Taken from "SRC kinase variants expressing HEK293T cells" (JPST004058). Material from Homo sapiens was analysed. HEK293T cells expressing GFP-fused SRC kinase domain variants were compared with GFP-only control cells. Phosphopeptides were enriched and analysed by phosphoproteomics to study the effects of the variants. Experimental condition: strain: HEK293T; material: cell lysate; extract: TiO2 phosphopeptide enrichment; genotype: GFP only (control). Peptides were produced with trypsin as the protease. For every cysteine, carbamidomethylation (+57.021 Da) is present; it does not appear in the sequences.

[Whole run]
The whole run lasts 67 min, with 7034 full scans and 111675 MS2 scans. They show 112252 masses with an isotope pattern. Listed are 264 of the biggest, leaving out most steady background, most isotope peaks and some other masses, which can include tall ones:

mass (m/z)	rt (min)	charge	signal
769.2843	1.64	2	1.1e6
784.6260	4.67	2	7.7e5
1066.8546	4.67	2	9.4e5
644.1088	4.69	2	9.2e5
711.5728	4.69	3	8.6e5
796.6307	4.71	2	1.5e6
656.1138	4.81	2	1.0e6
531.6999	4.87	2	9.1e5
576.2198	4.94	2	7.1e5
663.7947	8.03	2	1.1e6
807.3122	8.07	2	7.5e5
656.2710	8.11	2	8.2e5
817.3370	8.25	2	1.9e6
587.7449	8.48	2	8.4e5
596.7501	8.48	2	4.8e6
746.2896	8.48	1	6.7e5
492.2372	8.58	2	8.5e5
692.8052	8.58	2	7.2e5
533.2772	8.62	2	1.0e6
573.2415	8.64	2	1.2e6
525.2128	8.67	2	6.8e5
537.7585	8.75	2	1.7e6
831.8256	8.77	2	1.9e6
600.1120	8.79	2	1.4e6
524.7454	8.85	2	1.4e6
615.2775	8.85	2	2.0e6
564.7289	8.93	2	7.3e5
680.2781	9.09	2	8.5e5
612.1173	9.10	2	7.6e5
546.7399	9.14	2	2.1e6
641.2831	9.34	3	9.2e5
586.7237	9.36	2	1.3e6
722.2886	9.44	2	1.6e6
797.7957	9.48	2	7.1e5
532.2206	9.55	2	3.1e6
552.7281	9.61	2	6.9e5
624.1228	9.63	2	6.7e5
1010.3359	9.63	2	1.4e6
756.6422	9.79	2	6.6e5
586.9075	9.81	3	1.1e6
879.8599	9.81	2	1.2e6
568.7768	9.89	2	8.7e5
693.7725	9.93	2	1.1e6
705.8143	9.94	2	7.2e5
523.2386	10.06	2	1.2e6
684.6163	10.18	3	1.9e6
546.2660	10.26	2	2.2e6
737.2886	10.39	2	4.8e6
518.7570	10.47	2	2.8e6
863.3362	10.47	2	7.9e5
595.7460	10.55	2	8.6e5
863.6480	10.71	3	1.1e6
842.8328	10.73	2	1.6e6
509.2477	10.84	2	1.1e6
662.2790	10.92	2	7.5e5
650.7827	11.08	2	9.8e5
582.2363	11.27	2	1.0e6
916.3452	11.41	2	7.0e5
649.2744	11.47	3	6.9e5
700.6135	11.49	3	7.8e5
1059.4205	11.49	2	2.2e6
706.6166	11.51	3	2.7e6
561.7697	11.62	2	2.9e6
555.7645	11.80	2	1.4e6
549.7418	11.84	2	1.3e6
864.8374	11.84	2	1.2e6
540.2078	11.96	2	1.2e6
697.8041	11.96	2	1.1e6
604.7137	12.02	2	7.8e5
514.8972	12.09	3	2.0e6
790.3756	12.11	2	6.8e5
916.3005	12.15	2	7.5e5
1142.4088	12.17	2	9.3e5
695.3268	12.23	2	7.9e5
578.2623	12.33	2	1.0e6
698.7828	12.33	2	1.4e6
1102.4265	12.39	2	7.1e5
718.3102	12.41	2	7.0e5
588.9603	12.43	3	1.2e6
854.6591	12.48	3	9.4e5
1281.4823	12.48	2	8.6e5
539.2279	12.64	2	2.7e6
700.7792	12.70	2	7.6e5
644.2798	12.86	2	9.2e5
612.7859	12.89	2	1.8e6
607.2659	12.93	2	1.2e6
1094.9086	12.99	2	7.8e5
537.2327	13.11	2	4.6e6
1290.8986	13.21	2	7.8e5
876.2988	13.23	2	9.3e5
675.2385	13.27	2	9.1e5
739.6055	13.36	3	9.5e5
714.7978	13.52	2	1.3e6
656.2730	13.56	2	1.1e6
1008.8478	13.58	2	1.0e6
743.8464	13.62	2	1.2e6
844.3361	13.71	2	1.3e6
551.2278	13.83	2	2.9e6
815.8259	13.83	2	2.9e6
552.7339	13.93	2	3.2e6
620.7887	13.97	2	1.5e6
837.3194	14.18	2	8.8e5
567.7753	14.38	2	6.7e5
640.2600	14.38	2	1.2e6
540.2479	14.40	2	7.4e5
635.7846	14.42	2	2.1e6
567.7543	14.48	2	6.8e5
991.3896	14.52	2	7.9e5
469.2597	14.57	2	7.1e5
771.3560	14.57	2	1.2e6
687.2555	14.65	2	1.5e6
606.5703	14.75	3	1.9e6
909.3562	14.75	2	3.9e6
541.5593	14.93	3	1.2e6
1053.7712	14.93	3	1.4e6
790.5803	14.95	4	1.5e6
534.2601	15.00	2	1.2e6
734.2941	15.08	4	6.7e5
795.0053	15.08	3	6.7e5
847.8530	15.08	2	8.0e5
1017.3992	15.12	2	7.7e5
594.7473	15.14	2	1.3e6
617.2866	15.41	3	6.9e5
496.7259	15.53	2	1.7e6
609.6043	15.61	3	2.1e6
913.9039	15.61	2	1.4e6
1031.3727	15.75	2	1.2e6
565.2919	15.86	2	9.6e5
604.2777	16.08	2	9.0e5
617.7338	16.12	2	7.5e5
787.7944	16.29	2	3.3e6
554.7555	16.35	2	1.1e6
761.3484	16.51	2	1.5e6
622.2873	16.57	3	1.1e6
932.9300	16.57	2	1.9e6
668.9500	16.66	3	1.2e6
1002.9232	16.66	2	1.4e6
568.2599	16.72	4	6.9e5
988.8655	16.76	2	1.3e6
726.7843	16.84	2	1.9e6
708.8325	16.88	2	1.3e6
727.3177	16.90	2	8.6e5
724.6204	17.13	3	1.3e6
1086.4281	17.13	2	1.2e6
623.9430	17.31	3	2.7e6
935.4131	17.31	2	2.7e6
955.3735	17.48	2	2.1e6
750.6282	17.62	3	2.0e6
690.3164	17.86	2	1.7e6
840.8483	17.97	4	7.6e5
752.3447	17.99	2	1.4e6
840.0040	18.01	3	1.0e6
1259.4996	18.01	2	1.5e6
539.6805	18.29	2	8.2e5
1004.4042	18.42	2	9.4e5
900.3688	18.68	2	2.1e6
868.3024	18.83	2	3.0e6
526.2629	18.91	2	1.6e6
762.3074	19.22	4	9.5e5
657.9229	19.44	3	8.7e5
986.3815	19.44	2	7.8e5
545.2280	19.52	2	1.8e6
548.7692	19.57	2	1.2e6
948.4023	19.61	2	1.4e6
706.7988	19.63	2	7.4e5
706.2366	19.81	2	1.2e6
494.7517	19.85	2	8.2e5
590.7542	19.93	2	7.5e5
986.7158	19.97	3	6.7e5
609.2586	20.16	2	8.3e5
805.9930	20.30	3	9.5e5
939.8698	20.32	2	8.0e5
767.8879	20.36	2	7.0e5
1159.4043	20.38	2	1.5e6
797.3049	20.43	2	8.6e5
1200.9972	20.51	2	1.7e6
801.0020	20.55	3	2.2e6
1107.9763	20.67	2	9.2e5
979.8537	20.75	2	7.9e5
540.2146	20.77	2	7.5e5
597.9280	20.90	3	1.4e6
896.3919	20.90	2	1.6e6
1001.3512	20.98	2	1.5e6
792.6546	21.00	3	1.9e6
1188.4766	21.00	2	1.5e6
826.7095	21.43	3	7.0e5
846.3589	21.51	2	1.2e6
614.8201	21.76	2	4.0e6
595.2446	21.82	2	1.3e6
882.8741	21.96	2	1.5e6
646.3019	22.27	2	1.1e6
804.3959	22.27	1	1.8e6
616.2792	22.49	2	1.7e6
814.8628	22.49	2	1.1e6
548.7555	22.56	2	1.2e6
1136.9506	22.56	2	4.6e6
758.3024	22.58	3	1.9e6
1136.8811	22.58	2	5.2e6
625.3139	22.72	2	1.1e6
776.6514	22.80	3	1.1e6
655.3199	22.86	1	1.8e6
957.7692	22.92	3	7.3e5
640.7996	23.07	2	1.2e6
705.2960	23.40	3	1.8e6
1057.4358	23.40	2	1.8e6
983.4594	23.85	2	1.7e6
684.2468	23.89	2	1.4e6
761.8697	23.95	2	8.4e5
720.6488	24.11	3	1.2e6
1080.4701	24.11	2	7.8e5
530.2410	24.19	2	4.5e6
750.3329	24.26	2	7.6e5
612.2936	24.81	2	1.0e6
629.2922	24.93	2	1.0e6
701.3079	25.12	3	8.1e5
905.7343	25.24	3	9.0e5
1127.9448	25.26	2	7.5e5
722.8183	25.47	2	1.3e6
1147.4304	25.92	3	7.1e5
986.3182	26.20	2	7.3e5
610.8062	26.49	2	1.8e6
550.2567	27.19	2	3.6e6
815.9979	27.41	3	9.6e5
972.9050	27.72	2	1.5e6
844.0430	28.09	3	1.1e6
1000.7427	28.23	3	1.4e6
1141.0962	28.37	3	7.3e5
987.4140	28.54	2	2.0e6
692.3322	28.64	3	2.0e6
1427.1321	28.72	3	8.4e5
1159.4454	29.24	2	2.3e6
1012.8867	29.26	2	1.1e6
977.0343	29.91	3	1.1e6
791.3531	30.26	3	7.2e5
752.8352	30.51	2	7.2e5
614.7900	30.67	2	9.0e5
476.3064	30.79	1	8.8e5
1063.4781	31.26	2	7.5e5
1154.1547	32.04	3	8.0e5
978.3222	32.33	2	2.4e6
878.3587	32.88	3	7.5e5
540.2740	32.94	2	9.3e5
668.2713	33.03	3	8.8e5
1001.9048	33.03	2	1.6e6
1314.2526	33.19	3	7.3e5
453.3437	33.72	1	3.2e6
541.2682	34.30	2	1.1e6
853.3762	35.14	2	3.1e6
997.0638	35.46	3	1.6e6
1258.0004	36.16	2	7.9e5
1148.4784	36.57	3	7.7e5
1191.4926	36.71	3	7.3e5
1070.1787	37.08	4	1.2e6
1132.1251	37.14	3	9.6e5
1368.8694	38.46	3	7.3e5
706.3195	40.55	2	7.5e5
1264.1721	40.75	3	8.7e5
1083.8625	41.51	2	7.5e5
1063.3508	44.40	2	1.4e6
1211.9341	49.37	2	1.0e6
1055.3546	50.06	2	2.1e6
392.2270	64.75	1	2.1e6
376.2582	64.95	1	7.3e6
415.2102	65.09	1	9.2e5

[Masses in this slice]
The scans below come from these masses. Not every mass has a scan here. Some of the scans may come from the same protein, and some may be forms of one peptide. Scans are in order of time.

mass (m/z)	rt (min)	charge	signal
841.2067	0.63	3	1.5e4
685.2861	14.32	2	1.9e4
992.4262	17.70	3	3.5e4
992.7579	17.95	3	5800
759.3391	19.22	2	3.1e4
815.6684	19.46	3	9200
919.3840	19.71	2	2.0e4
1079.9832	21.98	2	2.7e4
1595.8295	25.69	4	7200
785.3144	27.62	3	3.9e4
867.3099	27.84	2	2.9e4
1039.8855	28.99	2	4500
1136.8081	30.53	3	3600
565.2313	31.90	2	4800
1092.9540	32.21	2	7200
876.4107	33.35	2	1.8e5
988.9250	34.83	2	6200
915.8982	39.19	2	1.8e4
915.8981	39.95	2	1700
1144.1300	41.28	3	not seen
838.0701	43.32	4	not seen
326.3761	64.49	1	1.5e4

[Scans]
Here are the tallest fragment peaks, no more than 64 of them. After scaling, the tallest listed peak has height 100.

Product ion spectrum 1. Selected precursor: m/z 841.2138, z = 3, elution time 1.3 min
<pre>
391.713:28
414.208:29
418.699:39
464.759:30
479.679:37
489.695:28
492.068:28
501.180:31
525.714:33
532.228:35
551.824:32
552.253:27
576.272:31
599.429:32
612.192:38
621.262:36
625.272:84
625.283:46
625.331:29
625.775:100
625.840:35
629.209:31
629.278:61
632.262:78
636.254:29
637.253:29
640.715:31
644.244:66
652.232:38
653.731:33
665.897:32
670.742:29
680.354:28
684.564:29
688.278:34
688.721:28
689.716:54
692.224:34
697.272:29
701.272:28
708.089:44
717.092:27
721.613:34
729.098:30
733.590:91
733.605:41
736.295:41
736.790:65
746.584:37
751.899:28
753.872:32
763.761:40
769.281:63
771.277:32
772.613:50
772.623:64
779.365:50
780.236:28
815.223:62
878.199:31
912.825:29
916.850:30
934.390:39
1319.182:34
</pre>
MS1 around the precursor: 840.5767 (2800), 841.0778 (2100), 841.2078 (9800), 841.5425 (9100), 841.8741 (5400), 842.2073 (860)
Peptide: not identified

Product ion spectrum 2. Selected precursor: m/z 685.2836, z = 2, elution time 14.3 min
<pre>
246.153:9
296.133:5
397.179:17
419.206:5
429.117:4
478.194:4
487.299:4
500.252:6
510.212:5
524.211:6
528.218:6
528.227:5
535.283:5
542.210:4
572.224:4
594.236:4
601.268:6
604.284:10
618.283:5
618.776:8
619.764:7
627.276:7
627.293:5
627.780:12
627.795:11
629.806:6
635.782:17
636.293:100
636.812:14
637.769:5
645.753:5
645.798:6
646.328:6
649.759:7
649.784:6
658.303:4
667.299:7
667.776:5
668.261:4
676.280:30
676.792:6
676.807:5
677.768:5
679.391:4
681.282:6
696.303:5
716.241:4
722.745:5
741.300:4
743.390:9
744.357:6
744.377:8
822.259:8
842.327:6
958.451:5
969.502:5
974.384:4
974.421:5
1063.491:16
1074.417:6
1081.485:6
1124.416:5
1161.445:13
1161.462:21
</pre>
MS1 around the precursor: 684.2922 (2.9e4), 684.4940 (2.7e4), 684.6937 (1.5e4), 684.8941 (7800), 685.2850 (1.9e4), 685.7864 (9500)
Peptide: AHSTMTGS[Phospho]GVDAR
Estimated confidence: likely
Other possibilities: AHSTMT[Phospho]GSGVDAR (unlikely)
Protein: Autophagy-related protein 9A (ATG9A, Q7Z3C6)
Annotated peaks for the first candidate:
* 246.153 = y(2)
* 296.133 = b(3)
* 397.179 = b(4)
* 478.194 = y(9)-H2O++
* 500.252 = y(5)-NH3
* 510.212 = b(5)-H2O
* 528.227 = b(5)
* 572.224 = y(11)-H2O++
* 636.293 = precursor-H3PO4++
* 649.759 = y(12)++
* 676.280 = precursor-H2O++
* 741.300 = y(7)
* 744.357 = y(8)-H3PO4
* 842.327 = y(8)
* 1063.491 = y(11)-H3PO4
* 1074.417 = y(10)
* 1124.416 = b(11)
* 1161.462 = y(11)

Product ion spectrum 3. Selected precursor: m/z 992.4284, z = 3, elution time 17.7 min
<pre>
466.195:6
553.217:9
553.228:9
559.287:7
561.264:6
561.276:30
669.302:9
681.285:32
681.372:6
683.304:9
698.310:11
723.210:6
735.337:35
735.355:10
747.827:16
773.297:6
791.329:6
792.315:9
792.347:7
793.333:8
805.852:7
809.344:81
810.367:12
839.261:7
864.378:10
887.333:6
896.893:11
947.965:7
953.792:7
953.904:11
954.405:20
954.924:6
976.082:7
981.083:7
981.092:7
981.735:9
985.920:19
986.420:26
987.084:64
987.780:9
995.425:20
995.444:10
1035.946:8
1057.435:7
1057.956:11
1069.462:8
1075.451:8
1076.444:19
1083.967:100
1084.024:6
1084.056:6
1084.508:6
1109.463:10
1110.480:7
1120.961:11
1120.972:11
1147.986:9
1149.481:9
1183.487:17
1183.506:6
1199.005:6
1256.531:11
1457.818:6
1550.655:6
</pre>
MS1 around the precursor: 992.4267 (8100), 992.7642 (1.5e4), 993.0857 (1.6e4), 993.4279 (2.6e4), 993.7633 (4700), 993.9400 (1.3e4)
Peptide: QSSYSQQPYNNQGQQQNMESSGSQGGR
Estimated confidence: confident
Protein: TATA-binding protein-associated factor 2N (TAF15, Q92804)
Annotated peaks:
* 466.195 = b(4)
* 553.228 = b(5)
* 561.276 = y(6)
* 681.285 = b(6)
* 683.304 = y(13)++
* 735.337 = y(8)
* 791.329 = b(7)-H2O
* 792.315 = b(7)-NH3
* 809.344 = b(7)
* 864.378 = y(9)
* 896.893 = y(17)++
* 953.904 = y(18)++
* 954.405 = y(18)++ 13C
* 986.420 = precursor-H2O+++
* 995.425 = y(10)
* 1069.462 = b(9)
* 1075.451 = y(20)-NH3++
* 1083.967 = y(20)++
* 1109.463 = y(11)
* 1147.986 = y(21)++
* 1183.506 = b(10)
* 1550.655 = y(15)

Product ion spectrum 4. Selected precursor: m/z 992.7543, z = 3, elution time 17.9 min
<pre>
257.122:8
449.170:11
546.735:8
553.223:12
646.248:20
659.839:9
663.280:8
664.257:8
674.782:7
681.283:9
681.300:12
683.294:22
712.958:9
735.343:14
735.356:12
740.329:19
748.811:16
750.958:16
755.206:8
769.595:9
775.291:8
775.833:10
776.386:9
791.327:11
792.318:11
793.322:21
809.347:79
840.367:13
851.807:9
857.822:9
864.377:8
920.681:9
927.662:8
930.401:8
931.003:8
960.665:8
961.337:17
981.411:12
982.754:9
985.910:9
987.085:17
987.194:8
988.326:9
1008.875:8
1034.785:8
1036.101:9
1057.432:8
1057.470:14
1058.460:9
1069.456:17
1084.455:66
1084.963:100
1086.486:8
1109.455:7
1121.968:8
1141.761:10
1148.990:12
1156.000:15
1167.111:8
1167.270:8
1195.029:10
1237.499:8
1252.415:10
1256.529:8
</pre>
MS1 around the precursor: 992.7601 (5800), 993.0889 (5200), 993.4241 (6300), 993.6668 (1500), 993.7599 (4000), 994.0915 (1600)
Peptide: QSSYSQQPYNN[Deamidated]QGQQQNMESSGSQGGR
Estimated confidence: possible
Other possibilities: QSSYSQQPYN[Deamidated]NQGQQQNMESSGSQGGR (unlikely)
Protein: TATA-binding protein-associated factor 2N (TAF15, Q92804), if the peptide is right
Annotated peaks for the first candidate:
* 449.170 = b(4)-NH3
* 553.223 = b(5)
* 663.280 = b(6)-H2O
* 664.257 = b(6)-NH3
* 674.782 = y(13)-NH3++
* 681.283 = b(6)
* 683.294 = y(13)++
* 735.343 = y(8)
* 775.833 = y(15)++
* 791.327 = b(7)-H2O
* 792.318 = b(7)-NH3
* 809.347 = b(7)
* 864.377 = y(9)
* 987.085 = precursor-NH3+++
* 1069.456 = b(9)
* 1084.455 = y(20)++
* 1084.963 = y(20)++ 13C
* 1109.455 = y(11)

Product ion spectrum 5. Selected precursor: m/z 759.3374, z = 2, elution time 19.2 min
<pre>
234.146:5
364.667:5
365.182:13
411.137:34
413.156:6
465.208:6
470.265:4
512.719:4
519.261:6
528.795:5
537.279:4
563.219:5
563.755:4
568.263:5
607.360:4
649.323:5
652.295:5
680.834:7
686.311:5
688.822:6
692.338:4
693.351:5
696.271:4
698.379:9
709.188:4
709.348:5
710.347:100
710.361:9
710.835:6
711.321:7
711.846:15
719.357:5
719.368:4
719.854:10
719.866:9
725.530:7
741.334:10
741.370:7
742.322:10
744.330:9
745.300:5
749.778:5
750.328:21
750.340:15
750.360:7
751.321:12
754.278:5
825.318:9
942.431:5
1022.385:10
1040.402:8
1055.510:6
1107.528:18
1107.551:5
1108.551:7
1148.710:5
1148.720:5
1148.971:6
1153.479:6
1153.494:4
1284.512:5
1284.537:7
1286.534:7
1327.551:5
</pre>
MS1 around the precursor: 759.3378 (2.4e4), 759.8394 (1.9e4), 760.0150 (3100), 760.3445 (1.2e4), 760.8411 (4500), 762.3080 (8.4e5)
Peptide: SRS[Phospho]PSTESQLMSK
Estimated confidence: probable
Other possibilities: S[Phospho]RSPSTESQLMSK (unlikely)
Protein: Beta-adducin (ADD2, P35612)
Annotated peaks for the first candidate:
* 234.146 = y(2)
* 365.182 = y(3)
* 411.137 = b(3)
* 413.156 = b(7)++
* 693.351 = y(6)
* 696.271 = b(6)
* 710.347 = precursor-H3PO4++
* 750.328 = precursor-H2O++
* 825.318 = b(7)
* 942.431 = b(9)-H3PO4
* 1022.385 = b(9)-H2O
* 1040.402 = b(9)
* 1055.510 = b(10)-H3PO4
* 1107.528 = y(10)
* 1153.494 = b(10)
* 1284.537 = b(11)

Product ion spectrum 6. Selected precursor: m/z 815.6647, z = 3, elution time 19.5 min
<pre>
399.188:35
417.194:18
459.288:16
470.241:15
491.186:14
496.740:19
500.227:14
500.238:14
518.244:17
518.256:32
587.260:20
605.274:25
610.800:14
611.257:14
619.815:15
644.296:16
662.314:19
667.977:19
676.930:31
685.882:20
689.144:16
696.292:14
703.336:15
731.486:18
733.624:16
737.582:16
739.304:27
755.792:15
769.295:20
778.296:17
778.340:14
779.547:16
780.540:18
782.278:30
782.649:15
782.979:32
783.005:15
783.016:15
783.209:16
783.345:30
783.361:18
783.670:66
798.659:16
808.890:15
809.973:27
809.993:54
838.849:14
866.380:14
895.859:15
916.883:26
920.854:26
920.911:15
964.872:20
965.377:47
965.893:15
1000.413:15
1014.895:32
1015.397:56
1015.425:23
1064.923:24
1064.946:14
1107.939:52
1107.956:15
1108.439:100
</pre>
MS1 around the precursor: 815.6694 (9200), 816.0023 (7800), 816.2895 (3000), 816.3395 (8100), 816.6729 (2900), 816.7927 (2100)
Peptide: TESVTSGPMSPEGS[Phospho]PS[Phospho]KS[Phospho]PSKK
Estimated confidence: unlikely
Other possibilities: TESVTSGPMS[Phospho]PEGS[Phospho]PSKS[Phospho]PSKK (unlikely); TESVTSGPMS[Phospho]PEGS[Phospho]PS[Phospho]KSPSKK (unlikely)
Protein: Beta-adducin (ADD2, P35612), if the peptide is right
Annotated peaks for the first candidate:
* 399.188 = b(4)-H2O
* 417.194 = b(4)
* 459.288 = y(4)
* 500.238 = b(5)-H2O
* 518.244 = b(5)
* 587.260 = b(6)-H2O
* 605.274 = b(6)
* 644.296 = b(7)-H2O
* 769.295 = y(13)-H2O++
* 778.296 = y(13)++
* 783.005 = precursor-H3PO4+++
* 783.345 = precursor-H3PO4+++ 13C
* 809.993 = precursor-NH3+++
* 920.854 = y(16)++
* 965.893 = y(18)-H3PO4++
* 1000.413 = y(8)-H2O
* 1014.895 = y(18)++
* 1015.397 = y(18)++ 13C
* 1015.425 = y(19)-H3PO4++
* 1107.939 = y(20)++
* 1108.439 = y(20)++ 13C

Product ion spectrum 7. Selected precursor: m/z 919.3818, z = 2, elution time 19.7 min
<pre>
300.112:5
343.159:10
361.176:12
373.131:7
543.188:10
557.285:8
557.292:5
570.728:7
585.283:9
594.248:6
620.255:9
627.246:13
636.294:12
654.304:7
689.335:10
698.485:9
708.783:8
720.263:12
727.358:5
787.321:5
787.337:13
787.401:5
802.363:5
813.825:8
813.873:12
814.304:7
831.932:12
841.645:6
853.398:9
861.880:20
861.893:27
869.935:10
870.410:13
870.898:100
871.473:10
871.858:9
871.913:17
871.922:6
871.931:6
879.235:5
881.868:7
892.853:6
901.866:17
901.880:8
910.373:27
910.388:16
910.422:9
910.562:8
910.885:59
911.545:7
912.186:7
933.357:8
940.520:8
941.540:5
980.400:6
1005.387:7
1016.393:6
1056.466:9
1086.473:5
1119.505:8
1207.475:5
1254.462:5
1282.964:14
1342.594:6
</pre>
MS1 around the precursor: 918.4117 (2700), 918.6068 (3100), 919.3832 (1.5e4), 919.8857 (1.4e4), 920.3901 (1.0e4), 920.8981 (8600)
Peptide: ENVELS[Phospho]PTTGHCNSGR
Estimated confidence: probable
Protein: Neurofibromin (NF1, P21359)
Annotated peaks:
* 343.159 = b(3)
* 557.292 = a(5)
* 585.283 = b(5)
* 654.304 = b(6)-H3PO4
* 787.321 = y(7)
* 910.373 = precursor-H2O++
* 933.357 = b(8)-NH3
* 1086.473 = y(10)

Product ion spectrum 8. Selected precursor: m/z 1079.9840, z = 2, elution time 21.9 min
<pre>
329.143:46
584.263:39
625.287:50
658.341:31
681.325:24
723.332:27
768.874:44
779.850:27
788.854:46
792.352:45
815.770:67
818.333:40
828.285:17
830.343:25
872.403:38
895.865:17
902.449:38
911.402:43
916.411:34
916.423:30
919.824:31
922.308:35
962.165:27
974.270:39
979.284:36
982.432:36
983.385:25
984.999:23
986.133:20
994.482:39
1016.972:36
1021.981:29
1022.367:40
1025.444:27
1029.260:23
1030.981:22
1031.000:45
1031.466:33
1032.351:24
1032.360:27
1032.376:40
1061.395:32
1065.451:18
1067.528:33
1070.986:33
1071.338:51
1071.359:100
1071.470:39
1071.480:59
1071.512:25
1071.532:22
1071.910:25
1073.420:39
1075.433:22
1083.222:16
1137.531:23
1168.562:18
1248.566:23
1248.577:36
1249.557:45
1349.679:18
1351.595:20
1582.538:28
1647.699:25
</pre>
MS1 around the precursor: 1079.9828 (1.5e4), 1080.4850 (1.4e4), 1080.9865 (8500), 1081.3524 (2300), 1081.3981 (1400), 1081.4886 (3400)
Peptide: EGAASPAPETPQPTS[Phospho]PETSPK
Estimated confidence: likely
Other possibilities: EGAASPAPETPQPT[Phospho]SPETSPK (unlikely); EGAASPAPET[Phospho]PQPTSPETSPK (unlikely)
Protein: Coiled-coil domain-containing protein 9 (CCDC9, Q9Y3X0)
Annotated peaks for the first candidate:
* 329.143 = b(4)
* 584.263 = b(7)
* 658.341 = y(6)
* 681.325 = b(8)
* 779.850 = y(14)-NH3++
* 792.352 = b(9)-H2O
* 872.403 = y(16)++
* 902.449 = y(18)-H3PO4++
* 911.402 = b(10)
* 1031.000 = precursor-H3PO4++
* 1070.986 = precursor-H2O++
* 1071.470 = precursor-NH3++
* 1248.566 = y(11)

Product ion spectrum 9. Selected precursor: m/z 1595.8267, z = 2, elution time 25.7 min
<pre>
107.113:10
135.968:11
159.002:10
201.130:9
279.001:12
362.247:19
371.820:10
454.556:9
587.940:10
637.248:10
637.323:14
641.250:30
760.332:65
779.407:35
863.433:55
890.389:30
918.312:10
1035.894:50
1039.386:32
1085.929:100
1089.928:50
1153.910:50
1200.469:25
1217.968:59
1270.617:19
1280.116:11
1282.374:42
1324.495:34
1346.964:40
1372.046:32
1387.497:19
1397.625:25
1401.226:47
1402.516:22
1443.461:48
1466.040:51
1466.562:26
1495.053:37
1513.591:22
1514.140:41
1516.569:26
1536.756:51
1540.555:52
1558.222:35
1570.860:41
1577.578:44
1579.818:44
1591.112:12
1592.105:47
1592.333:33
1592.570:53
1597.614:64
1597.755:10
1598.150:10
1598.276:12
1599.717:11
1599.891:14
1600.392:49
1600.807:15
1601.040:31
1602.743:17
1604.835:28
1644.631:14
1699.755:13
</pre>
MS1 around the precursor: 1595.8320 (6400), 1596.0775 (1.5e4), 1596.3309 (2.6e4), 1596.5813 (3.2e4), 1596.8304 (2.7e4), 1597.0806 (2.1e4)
Peptide: no confident match

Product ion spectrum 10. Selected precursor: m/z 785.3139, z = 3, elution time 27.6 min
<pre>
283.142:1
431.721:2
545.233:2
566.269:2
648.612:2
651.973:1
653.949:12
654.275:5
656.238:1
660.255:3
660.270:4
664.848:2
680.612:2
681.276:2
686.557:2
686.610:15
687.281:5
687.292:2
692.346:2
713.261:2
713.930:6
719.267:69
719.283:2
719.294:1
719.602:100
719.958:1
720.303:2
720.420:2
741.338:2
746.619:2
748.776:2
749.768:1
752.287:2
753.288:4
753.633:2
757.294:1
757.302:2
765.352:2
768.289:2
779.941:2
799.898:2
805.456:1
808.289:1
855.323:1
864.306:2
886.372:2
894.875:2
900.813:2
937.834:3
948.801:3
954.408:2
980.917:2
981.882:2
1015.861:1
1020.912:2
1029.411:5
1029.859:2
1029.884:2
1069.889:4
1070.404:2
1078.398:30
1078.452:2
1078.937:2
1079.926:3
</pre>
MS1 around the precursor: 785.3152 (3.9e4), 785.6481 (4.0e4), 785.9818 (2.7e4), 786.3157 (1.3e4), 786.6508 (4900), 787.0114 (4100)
Peptide: VVPGQFDDADS[Phospho]SDS[Phospho]ENRDLK
Estimated confidence: unlikely
Other possibilities: VVPGQFDDADSS[Phospho]DS[Phospho]ENRDLK (unlikely); VVPGQFDDADS[Phospho]S[Phospho]DSENRDLK (unlikely)
Protein: Serine/threonine-protein kinase RIO1 (RIOK1, Q9BRS2)
Annotated peaks for the first candidate:
* 713.261 = y(11)++
* 719.267 = y(18)+++
* 719.602 = y(18)+++ 13C
* 748.776 = y(12)++
* 752.287 = y(19)+++
* 757.294 = y(13)-H3PO4++
* 1029.411 = y(18)-H3PO4++
* 1029.859 = y(17)++
* 1069.889 = y(18)-NH3++
* 1078.398 = y(18)++
* 1078.937 = y(19)-H3PO4++

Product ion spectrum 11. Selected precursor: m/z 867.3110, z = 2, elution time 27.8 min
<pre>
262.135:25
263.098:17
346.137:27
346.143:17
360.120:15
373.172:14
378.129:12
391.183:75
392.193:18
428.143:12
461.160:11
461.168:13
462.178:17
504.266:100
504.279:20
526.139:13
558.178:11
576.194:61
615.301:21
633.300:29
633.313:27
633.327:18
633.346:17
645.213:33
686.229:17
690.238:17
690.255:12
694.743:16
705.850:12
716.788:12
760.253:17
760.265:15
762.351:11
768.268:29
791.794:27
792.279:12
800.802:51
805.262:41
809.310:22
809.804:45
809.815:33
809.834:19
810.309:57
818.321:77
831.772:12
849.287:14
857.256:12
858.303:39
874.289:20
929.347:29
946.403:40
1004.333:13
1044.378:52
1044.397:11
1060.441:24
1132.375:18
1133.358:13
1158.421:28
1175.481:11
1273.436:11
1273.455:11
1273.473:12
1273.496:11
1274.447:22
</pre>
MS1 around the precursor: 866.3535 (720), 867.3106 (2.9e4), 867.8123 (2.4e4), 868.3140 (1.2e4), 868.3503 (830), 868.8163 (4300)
Peptide: [Gln->pyro-Glu]-QSFDDNDS[Phospho]EELEDK
Estimated confidence: confident
Protein: Eukaryotic translation initiation factor 5B (EIF5B, O60841)
Annotated peaks:
* 346.137 = b(3)
* 373.172 = y(3)-H2O
* 378.129 = internal FDD
* 391.183 = y(3)
* 461.168 = b(4)
* 504.266 = y(4)
* 558.178 = b(5)-H2O
* 576.194 = b(5)
* 615.301 = y(5)-H2O
* 633.313 = y(5)
* 686.229 = y(11)-NH3++
* 690.238 = b(6)
* 694.743 = y(11)++
* 762.351 = y(6)
* 768.268 = y(12)++
* 805.262 = b(7)
* 818.321 = precursor-H3PO4++
* 858.303 = precursor-H2O++
* 874.289 = b(8)-H3PO4
* 929.347 = y(7)
* 946.403 = y(8)-H3PO4
* 1044.378 = y(8)
* 1060.441 = y(9)-H3PO4
* 1132.375 = b(10)-H3PO4
* 1158.421 = y(9)
* 1175.481 = y(10)-H3PO4
* 1273.455 = y(10)

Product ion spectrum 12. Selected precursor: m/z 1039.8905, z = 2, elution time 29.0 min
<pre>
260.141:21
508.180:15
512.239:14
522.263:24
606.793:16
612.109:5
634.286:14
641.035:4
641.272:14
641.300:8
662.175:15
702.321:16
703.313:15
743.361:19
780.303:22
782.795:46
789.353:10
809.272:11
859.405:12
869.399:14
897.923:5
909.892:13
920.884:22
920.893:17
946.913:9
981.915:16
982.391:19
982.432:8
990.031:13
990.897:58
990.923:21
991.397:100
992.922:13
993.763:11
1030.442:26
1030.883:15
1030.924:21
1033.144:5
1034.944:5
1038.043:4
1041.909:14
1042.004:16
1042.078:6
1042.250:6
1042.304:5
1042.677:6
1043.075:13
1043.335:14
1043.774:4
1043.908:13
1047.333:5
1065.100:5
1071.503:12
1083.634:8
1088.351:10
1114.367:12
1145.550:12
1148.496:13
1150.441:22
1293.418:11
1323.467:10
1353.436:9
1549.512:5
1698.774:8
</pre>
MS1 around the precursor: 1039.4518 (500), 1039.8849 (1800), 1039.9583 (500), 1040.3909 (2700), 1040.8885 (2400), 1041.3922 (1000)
Peptide: KMADTSS[Phospho]MDEDFESDYK
Estimated confidence: likely
Other possibilities: KMADTS[Phospho]SMDEDFESDYK (unlikely)
Protein: Ubiquitin carboxyl-terminal hydrolase 32 (USP32, Q8NFA0)
Annotated peaks for the first candidate:
* 260.141 = b(2)
* 512.239 = y(4)
* 634.286 = b(6)
* 641.272 = y(5)
* 703.313 = b(7)-H3PO4
* 990.897 = precursor-H3PO4++
* 991.397 = precursor-H3PO4++ 13C
* 1030.883 = precursor-H2O++
* 1047.333 = b(9)
* 1549.512 = b(13)-H2O

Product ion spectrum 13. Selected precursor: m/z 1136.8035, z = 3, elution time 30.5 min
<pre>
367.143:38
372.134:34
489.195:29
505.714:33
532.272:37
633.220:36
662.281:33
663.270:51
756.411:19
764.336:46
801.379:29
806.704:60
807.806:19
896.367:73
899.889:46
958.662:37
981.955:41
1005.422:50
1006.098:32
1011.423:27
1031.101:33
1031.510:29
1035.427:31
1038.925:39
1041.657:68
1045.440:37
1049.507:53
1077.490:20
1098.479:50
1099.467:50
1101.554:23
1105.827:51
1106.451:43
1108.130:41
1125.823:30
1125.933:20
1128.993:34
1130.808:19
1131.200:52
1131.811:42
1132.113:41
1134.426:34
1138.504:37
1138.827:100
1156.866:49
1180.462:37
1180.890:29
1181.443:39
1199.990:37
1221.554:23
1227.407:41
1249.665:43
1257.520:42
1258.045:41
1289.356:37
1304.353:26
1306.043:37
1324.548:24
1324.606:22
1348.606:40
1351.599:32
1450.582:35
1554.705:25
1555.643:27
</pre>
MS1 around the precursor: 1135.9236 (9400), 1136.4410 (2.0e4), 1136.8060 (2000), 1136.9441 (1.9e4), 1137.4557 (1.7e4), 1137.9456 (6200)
Peptide: RVEELQYMGDESSANSSSDPESNPTS[Phospho]PMAGR
Estimated confidence: possible
Protein: La-related protein 6 (LARP6, Q9BRS8), if the peptide is right
Annotated peaks:
* 505.714 = y(9)++
* 662.281 = y(12)++
* 896.367 = y(8)
* 1031.510 = b(8)-H2O
* 1045.440 = y(21)-H3PO4++
* 1049.507 = b(8)
* 1130.808 = precursor-H2O+++
* 1180.462 = y(23)++
* 1199.990 = b(22)++
* 1221.554 = b(10)

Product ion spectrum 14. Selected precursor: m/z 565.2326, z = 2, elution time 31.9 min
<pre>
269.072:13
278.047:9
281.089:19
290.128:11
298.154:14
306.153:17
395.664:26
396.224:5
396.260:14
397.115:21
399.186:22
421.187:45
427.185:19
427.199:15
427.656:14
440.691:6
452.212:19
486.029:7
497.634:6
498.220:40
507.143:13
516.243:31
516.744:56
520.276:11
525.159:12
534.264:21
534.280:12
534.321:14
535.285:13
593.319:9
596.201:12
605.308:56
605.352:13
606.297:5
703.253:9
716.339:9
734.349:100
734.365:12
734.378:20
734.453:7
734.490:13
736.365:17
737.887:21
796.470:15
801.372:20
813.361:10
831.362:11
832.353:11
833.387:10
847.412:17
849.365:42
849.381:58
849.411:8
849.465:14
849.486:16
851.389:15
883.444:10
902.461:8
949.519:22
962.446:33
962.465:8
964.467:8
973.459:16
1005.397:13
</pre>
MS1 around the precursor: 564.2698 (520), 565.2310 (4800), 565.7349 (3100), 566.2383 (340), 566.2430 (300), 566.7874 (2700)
Peptide: S[Phospho]LDEAIDMR
Estimated confidence: confident
Protein: E3 ubiquitin-protein ligase MSL2 (MSL2, Q9HCI7)
Annotated peaks:
* 281.089 = b(2)
* 421.187 = y(3)
* 427.185 = b(4)-H3PO4
* 498.220 = b(5)-H3PO4
* 507.143 = b(4)-H2O
* 516.243 = precursor-H3PO4++
* 525.159 = b(4)
* 534.264 = y(4)
* 596.201 = b(5)
* 605.308 = y(5)
* 716.339 = y(6)-H2O
* 734.349 = y(6)
* 831.362 = y(7)-H2O
* 832.353 = y(7)-NH3
* 849.381 = y(7)
* 962.465 = y(8)

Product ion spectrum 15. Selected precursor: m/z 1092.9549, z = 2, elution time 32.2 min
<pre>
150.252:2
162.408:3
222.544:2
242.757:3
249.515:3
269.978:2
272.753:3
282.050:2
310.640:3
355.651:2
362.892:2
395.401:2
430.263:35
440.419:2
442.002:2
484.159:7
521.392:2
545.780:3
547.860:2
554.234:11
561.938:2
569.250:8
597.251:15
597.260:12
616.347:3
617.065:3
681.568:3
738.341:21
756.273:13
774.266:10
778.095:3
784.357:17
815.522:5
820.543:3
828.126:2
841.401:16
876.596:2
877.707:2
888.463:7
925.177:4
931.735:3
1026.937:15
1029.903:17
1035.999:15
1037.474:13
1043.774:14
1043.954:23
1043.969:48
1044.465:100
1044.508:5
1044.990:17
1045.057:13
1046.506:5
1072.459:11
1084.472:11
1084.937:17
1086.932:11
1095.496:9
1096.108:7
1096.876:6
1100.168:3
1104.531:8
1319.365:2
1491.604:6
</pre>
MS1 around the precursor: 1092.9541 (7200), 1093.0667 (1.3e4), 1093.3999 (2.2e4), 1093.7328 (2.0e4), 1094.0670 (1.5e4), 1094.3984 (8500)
Peptide: KGS[Phospho]MISVMSSEGNADT[Phospho]PVSK
Estimated confidence: unlikely
Other possibilities: KGS[Phospho]MISVMS[Phospho]SEGNADTPVSK (unlikely); KGS[Phospho]MIS[Phospho]VMSSEGNADTPVSK (unlikely)
Protein: Neurofibromin (NF1, P21359), if the peptide is right
Annotated peaks for the first candidate:
* 430.263 = y(4)
* 484.159 = b(4)
* 569.250 = a(5)
* 597.251 = b(5)
* 1043.969 = precursor-H3PO4++
* 1044.465 = precursor-H3PO4++ 13C

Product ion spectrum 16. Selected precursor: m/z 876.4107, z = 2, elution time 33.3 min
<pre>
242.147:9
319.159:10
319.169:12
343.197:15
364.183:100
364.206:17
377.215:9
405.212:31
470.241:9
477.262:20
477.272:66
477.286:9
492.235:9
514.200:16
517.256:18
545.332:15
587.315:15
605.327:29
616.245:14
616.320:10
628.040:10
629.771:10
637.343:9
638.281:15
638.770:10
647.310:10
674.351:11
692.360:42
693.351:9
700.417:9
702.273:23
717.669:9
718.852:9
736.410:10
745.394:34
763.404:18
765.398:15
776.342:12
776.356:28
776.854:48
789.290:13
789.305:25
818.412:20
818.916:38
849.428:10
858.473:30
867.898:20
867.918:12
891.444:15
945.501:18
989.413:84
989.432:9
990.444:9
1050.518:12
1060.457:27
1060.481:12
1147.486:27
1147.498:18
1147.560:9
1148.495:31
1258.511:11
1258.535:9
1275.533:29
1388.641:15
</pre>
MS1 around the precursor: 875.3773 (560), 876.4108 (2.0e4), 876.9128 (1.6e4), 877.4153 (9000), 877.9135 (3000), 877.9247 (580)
Peptide: TVYLQSALSSSTS[Phospho]AEK
Estimated confidence: likely
Other possibilities: TVYLQSALSSST[Phospho]SAEK (unlikely); TVYLQSALSSS[Phospho]TSAEK (unlikely)
Protein: Etoposide-induced protein 2.4 homolog (EI24, O14681)
Annotated peaks for the first candidate:
* 364.183 = b(3)
* 405.212 = internal YLQ
* 477.272 = b(4)
* 514.200 = y(4)
* 517.256 = y(5)-H3PO4
* 587.315 = b(5)-H2O
* 605.327 = b(5)
* 629.771 = y(12)-NH3++
* 638.281 = y(12)++
* 674.351 = b(6)-H2O
* 692.360 = b(6)
* 702.273 = y(6)
* 745.394 = b(7)-H2O
* 763.404 = b(7)
* 776.356 = y(14)++
* 776.854 = y(14)++ 13C
* 789.305 = y(7)
* 858.473 = b(8)-H2O
* 867.898 = precursor-NH3++
* 891.444 = y(9)-H3PO4
* 945.501 = b(9)-H2O
* 989.413 = y(9)
* 1060.457 = y(10)
* 1147.486 = y(11)
* 1148.495 = y(11) 13C
* 1258.511 = y(12)-NH3
* 1275.533 = y(12)
* 1388.641 = y(13)

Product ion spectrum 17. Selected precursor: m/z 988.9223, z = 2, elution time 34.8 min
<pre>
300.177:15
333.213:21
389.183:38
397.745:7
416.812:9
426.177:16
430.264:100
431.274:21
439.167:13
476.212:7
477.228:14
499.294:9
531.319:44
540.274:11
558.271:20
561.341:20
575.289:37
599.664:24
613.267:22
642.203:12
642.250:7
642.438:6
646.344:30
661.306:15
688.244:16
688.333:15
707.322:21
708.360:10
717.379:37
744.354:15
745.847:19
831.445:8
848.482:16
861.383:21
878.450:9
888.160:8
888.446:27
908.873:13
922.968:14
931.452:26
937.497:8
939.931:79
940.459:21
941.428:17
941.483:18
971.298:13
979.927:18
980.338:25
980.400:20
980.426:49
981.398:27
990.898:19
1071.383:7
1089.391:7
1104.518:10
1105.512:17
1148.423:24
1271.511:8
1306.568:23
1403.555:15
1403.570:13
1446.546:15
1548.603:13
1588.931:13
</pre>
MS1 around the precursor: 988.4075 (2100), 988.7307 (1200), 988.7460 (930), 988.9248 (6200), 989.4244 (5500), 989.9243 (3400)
Peptide: GSMISVMS[Phospho]SEGNADTPVSK
Estimated confidence: confident
Protein: Neurofibromin (NF1, P21359)
Annotated peaks:
* 333.213 = y(3)
* 389.183 = b(4)
* 430.264 = y(4)
* 476.212 = b(5)
* 531.319 = y(5)
* 575.289 = b(6)
* 646.344 = y(6)
* 717.379 = y(7)
* 745.847 = y(15)-H3PO4++
* 888.446 = y(9)
* 939.931 = precursor-H3PO4++
* 979.927 = precursor-H2O++
* 980.400 = precursor-NH3++
* 1071.383 = b(10)-H2O
* 1089.391 = b(10)
* 1104.518 = y(11)
* 1271.511 = y(12)
* 1446.546 = b(14)

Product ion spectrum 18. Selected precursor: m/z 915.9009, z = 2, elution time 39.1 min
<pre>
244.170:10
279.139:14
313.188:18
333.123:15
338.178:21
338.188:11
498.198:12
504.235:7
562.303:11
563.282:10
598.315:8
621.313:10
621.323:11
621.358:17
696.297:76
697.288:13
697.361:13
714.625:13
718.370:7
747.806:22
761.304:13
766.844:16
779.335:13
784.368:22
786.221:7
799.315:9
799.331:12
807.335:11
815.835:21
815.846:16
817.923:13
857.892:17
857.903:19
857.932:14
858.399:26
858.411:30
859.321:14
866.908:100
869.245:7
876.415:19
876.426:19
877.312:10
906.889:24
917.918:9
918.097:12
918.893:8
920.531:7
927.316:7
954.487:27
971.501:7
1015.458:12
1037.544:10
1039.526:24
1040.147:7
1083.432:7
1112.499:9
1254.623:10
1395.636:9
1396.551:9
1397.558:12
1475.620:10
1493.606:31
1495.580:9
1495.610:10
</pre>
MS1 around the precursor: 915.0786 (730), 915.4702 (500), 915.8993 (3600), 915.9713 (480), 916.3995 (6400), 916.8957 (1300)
Peptide: SLHPWYGIT[Phospho]PTSS[Phospho]PK
Estimated confidence: probable
Other possibilities: SLHPWYGIT[Phospho]PTS[Phospho]SPK (unlikely)
Protein: MICAL-like protein 1 (MICALL1, Q8N3F8)
Annotated peaks for the first candidate:
* 244.170 = y(2)
* 313.188 = y(3)-H3PO4
* 338.178 = b(3)
* 498.198 = y(4)
* 598.315 = y(6)-H3PO4
* 621.313 = b(5)
* 696.297 = y(6)
* 766.844 = y(13)-H3PO4++
* 779.335 = y(7)-H3PO4
* 784.368 = b(6)
* 807.335 = y(13)-NH3++
* 815.835 = y(13)++
* 866.908 = precursor-H3PO4++
* 877.312 = y(7)
* 906.889 = precursor-H2O++
* 954.487 = b(8)
* 1112.499 = y(10)-H3PO4
* 1395.636 = y(12)-H3PO4
* 1396.551 = y(11)
* 1397.558 = y(11) 13C
* 1475.620 = y(12)-H2O
* 1493.606 = y(12)

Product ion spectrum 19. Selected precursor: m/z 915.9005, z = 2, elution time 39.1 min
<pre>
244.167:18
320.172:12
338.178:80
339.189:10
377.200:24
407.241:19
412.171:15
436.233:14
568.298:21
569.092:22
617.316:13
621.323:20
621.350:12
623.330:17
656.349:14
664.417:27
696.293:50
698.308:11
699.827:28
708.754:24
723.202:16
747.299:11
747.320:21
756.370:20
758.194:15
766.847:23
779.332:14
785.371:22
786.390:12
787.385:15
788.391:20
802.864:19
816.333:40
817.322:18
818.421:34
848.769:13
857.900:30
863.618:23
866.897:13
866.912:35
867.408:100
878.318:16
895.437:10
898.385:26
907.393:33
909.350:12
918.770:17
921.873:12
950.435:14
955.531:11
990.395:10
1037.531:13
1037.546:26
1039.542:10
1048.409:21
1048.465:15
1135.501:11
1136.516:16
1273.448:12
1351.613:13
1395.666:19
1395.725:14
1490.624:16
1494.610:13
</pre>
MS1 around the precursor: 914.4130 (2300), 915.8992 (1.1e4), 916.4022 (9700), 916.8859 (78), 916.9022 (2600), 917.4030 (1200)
Same precursor as scan 18 and at about the same time. Recurring here: that scan's b(3), b(5), y(2) and y(6).
Peptide: SLHPWYGIT[Phospho]PTSS[Phospho]PK
Estimated confidence: likely
Other possibilities: SLHPWYGIT[Phospho]PTS[Phospho]SPK (unlikely); SLHPWYGIT[Phospho]PT[Phospho]SSPK (unlikely)
Protein: MICAL-like protein 1 (MICALL1, Q8N3F8)
Annotated peaks for the first candidate:
* 244.167 = y(2)
* 320.172 = b(3)-H2O
* 338.178 = b(3)
* 621.323 = b(5)
* 696.293 = y(6)
* 698.308 = y(12)-H3PO4++
* 747.299 = y(12)++
* 766.847 = y(13)-H3PO4++
* 779.332 = y(7)-H3PO4
* 866.912 = precursor-H3PO4++
* 907.393 = precursor-NH3++
* 990.395 = y(8)
* 1037.531 = b(9)-H3PO4
* 1135.501 = b(9)

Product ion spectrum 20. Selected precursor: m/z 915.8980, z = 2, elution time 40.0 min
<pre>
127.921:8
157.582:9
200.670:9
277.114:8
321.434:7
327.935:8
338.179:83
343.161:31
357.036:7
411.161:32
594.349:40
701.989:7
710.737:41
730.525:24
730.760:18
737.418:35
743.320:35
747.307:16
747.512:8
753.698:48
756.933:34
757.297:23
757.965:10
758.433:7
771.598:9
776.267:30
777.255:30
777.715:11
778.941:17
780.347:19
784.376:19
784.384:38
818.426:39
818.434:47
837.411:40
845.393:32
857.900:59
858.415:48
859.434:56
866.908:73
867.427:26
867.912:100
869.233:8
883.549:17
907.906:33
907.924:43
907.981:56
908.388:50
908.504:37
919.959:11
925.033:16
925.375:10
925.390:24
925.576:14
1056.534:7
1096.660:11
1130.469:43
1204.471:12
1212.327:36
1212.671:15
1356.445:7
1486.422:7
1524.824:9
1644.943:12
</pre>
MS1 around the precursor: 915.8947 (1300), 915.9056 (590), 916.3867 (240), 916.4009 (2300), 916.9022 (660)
Peptide: SLHPWYGITPTS[Phospho]S[Phospho]PK
Estimated confidence: possible
Other possibilities: SLHPWYGIT[Phospho]PTSS[Phospho]PK (unlikely); SLHPWYGITPT[Phospho]SS[Phospho]PK (unlikely)
Protein: MICAL-like protein 1 (MICALL1, Q8N3F8)
Annotated peaks for the first candidate:
* 338.179 = b(3)
* 411.161 = y(3)
* 747.307 = y(12)++
* 776.267 = y(6)
* 784.376 = b(6)
* 866.908 = precursor-H3PO4++

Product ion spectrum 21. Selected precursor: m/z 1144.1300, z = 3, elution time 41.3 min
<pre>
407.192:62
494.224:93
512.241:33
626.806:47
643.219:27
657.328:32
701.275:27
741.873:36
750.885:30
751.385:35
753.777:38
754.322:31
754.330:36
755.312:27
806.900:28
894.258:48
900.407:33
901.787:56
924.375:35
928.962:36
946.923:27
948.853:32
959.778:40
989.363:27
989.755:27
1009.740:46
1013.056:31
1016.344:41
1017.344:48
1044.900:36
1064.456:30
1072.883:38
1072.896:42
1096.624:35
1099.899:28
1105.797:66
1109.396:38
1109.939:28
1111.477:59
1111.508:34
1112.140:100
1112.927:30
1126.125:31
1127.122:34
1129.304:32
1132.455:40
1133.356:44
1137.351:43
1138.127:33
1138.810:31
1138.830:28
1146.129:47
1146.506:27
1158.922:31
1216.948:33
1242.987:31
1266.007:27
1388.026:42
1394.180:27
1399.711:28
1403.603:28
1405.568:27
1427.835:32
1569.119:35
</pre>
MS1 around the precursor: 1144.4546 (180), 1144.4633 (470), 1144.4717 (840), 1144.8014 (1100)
Peptide: QQTIGELTQDTALTENDDS[Phospho]DEYEEMSEMK
Estimated confidence: possible
Other possibilities: QQTIGELTQDTALTENDDSDEY[Phospho]EEMSEMK (unlikely)
Protein: X-linked retinitis pigmentosa GTPase regulator (RPGR, Q92834)
Annotated peaks for the first candidate:
* 407.192 = y(3)
* 494.224 = y(4)
* 657.328 = b(6)
* 754.322 = y(6)
* 1016.344 = y(16)++
* 1072.883 = y(17)++
* 1099.899 = y(18)-NH3++
* 1109.939 = y(19)-H3PO4++
* 1111.477 = precursor-H3PO4+++
* 1138.127 = precursor-H2O+++
* 1158.922 = y(19)++
* 1399.711 = b(13)

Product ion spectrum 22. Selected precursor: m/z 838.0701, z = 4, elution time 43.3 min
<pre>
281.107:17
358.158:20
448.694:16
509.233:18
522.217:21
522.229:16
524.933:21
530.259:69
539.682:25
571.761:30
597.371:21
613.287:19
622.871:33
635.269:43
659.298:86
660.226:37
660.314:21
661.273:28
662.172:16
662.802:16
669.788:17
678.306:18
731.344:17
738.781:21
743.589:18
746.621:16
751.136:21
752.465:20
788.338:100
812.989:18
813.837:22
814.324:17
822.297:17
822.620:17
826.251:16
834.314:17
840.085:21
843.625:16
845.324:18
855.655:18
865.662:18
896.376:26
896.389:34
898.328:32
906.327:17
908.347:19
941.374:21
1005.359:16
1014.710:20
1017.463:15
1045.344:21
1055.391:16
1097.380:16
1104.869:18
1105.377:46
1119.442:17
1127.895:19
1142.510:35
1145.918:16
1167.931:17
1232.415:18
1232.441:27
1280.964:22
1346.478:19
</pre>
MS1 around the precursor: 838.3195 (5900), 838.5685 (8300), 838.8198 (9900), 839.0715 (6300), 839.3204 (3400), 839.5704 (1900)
Peptide: no peptide assigned

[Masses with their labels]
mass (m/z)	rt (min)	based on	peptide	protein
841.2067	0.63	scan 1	no label	-
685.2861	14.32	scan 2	AHSTMTGS[Phospho]GVDAR (site uncertain)	ATG9A
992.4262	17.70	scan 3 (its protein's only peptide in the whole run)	QSSYSQQPYNNQGQQQNMESSGSQGGR	TAF15 (rests on one peptide)
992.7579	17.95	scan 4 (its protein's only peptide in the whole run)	QSSYSQQPYNN[Deamidated]QGQQQNMESSGSQGGR (only a guess)	TAF15, if the peptide is right (rests on one peptide)
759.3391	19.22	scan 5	SRS[Phospho]PSTESQLMSK (site uncertain)	ADD2
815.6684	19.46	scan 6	TESVTSGPMSPEGS[Phospho]PS[Phospho]KS[Phospho]PSKK (only a guess)	ADD2, if the peptide is right
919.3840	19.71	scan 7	ENVELS[Phospho]PTTGHCNSGR	NF1
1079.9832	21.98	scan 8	EGAASPAPETPQPTS[Phospho]PETSPK (site uncertain)	CCDC9
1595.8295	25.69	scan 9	no label	-
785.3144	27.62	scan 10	VVPGQFDDADS[Phospho]SDS[Phospho]ENRDLK (site uncertain)	RIOK1
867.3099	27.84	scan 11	[Gln->pyro-Glu]-QSFDDNDS[Phospho]EELEDK	EIF5B
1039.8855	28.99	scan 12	KMADTSS[Phospho]MDEDFESDYK (site uncertain)	USP32
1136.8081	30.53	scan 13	RVEELQYMGDESSANSSSDPESNPTS[Phospho]PMAGR (uncertain)	LARP6, if the peptide is right
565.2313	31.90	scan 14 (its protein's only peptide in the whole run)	S[Phospho]LDEAIDMR	MSL2 (rests on one peptide)
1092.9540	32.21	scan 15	KGS[Phospho]MISVMSSEGNADT[Phospho]PVSK (only a guess)	NF1, if the peptide is right
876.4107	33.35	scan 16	TVYLQSALSSSTS[Phospho]AEK (site uncertain)	EI24
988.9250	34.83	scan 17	GSMISVMS[Phospho]SEGNADTPVSK	NF1
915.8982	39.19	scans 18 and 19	SLHPWYGIT[Phospho]PTSS[Phospho]PK (site uncertain)	MICALL1
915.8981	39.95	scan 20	SLHPWYGITPTS[Phospho]S[Phospho]PK (site uncertain)	MICALL1
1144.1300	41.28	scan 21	QQTIGELTQDTALTENDDS[Phospho]DEYEEMSEMK (site uncertain)	RPGR
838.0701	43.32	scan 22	no label	-
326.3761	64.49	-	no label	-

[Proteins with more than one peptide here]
- Scans 7 and 17: 2 peptides of Neurofibromin (NF1, P21359). These scans cover residues 875-893 and 2797-2812 of its 2839 residues. Scan 15 may belong here too.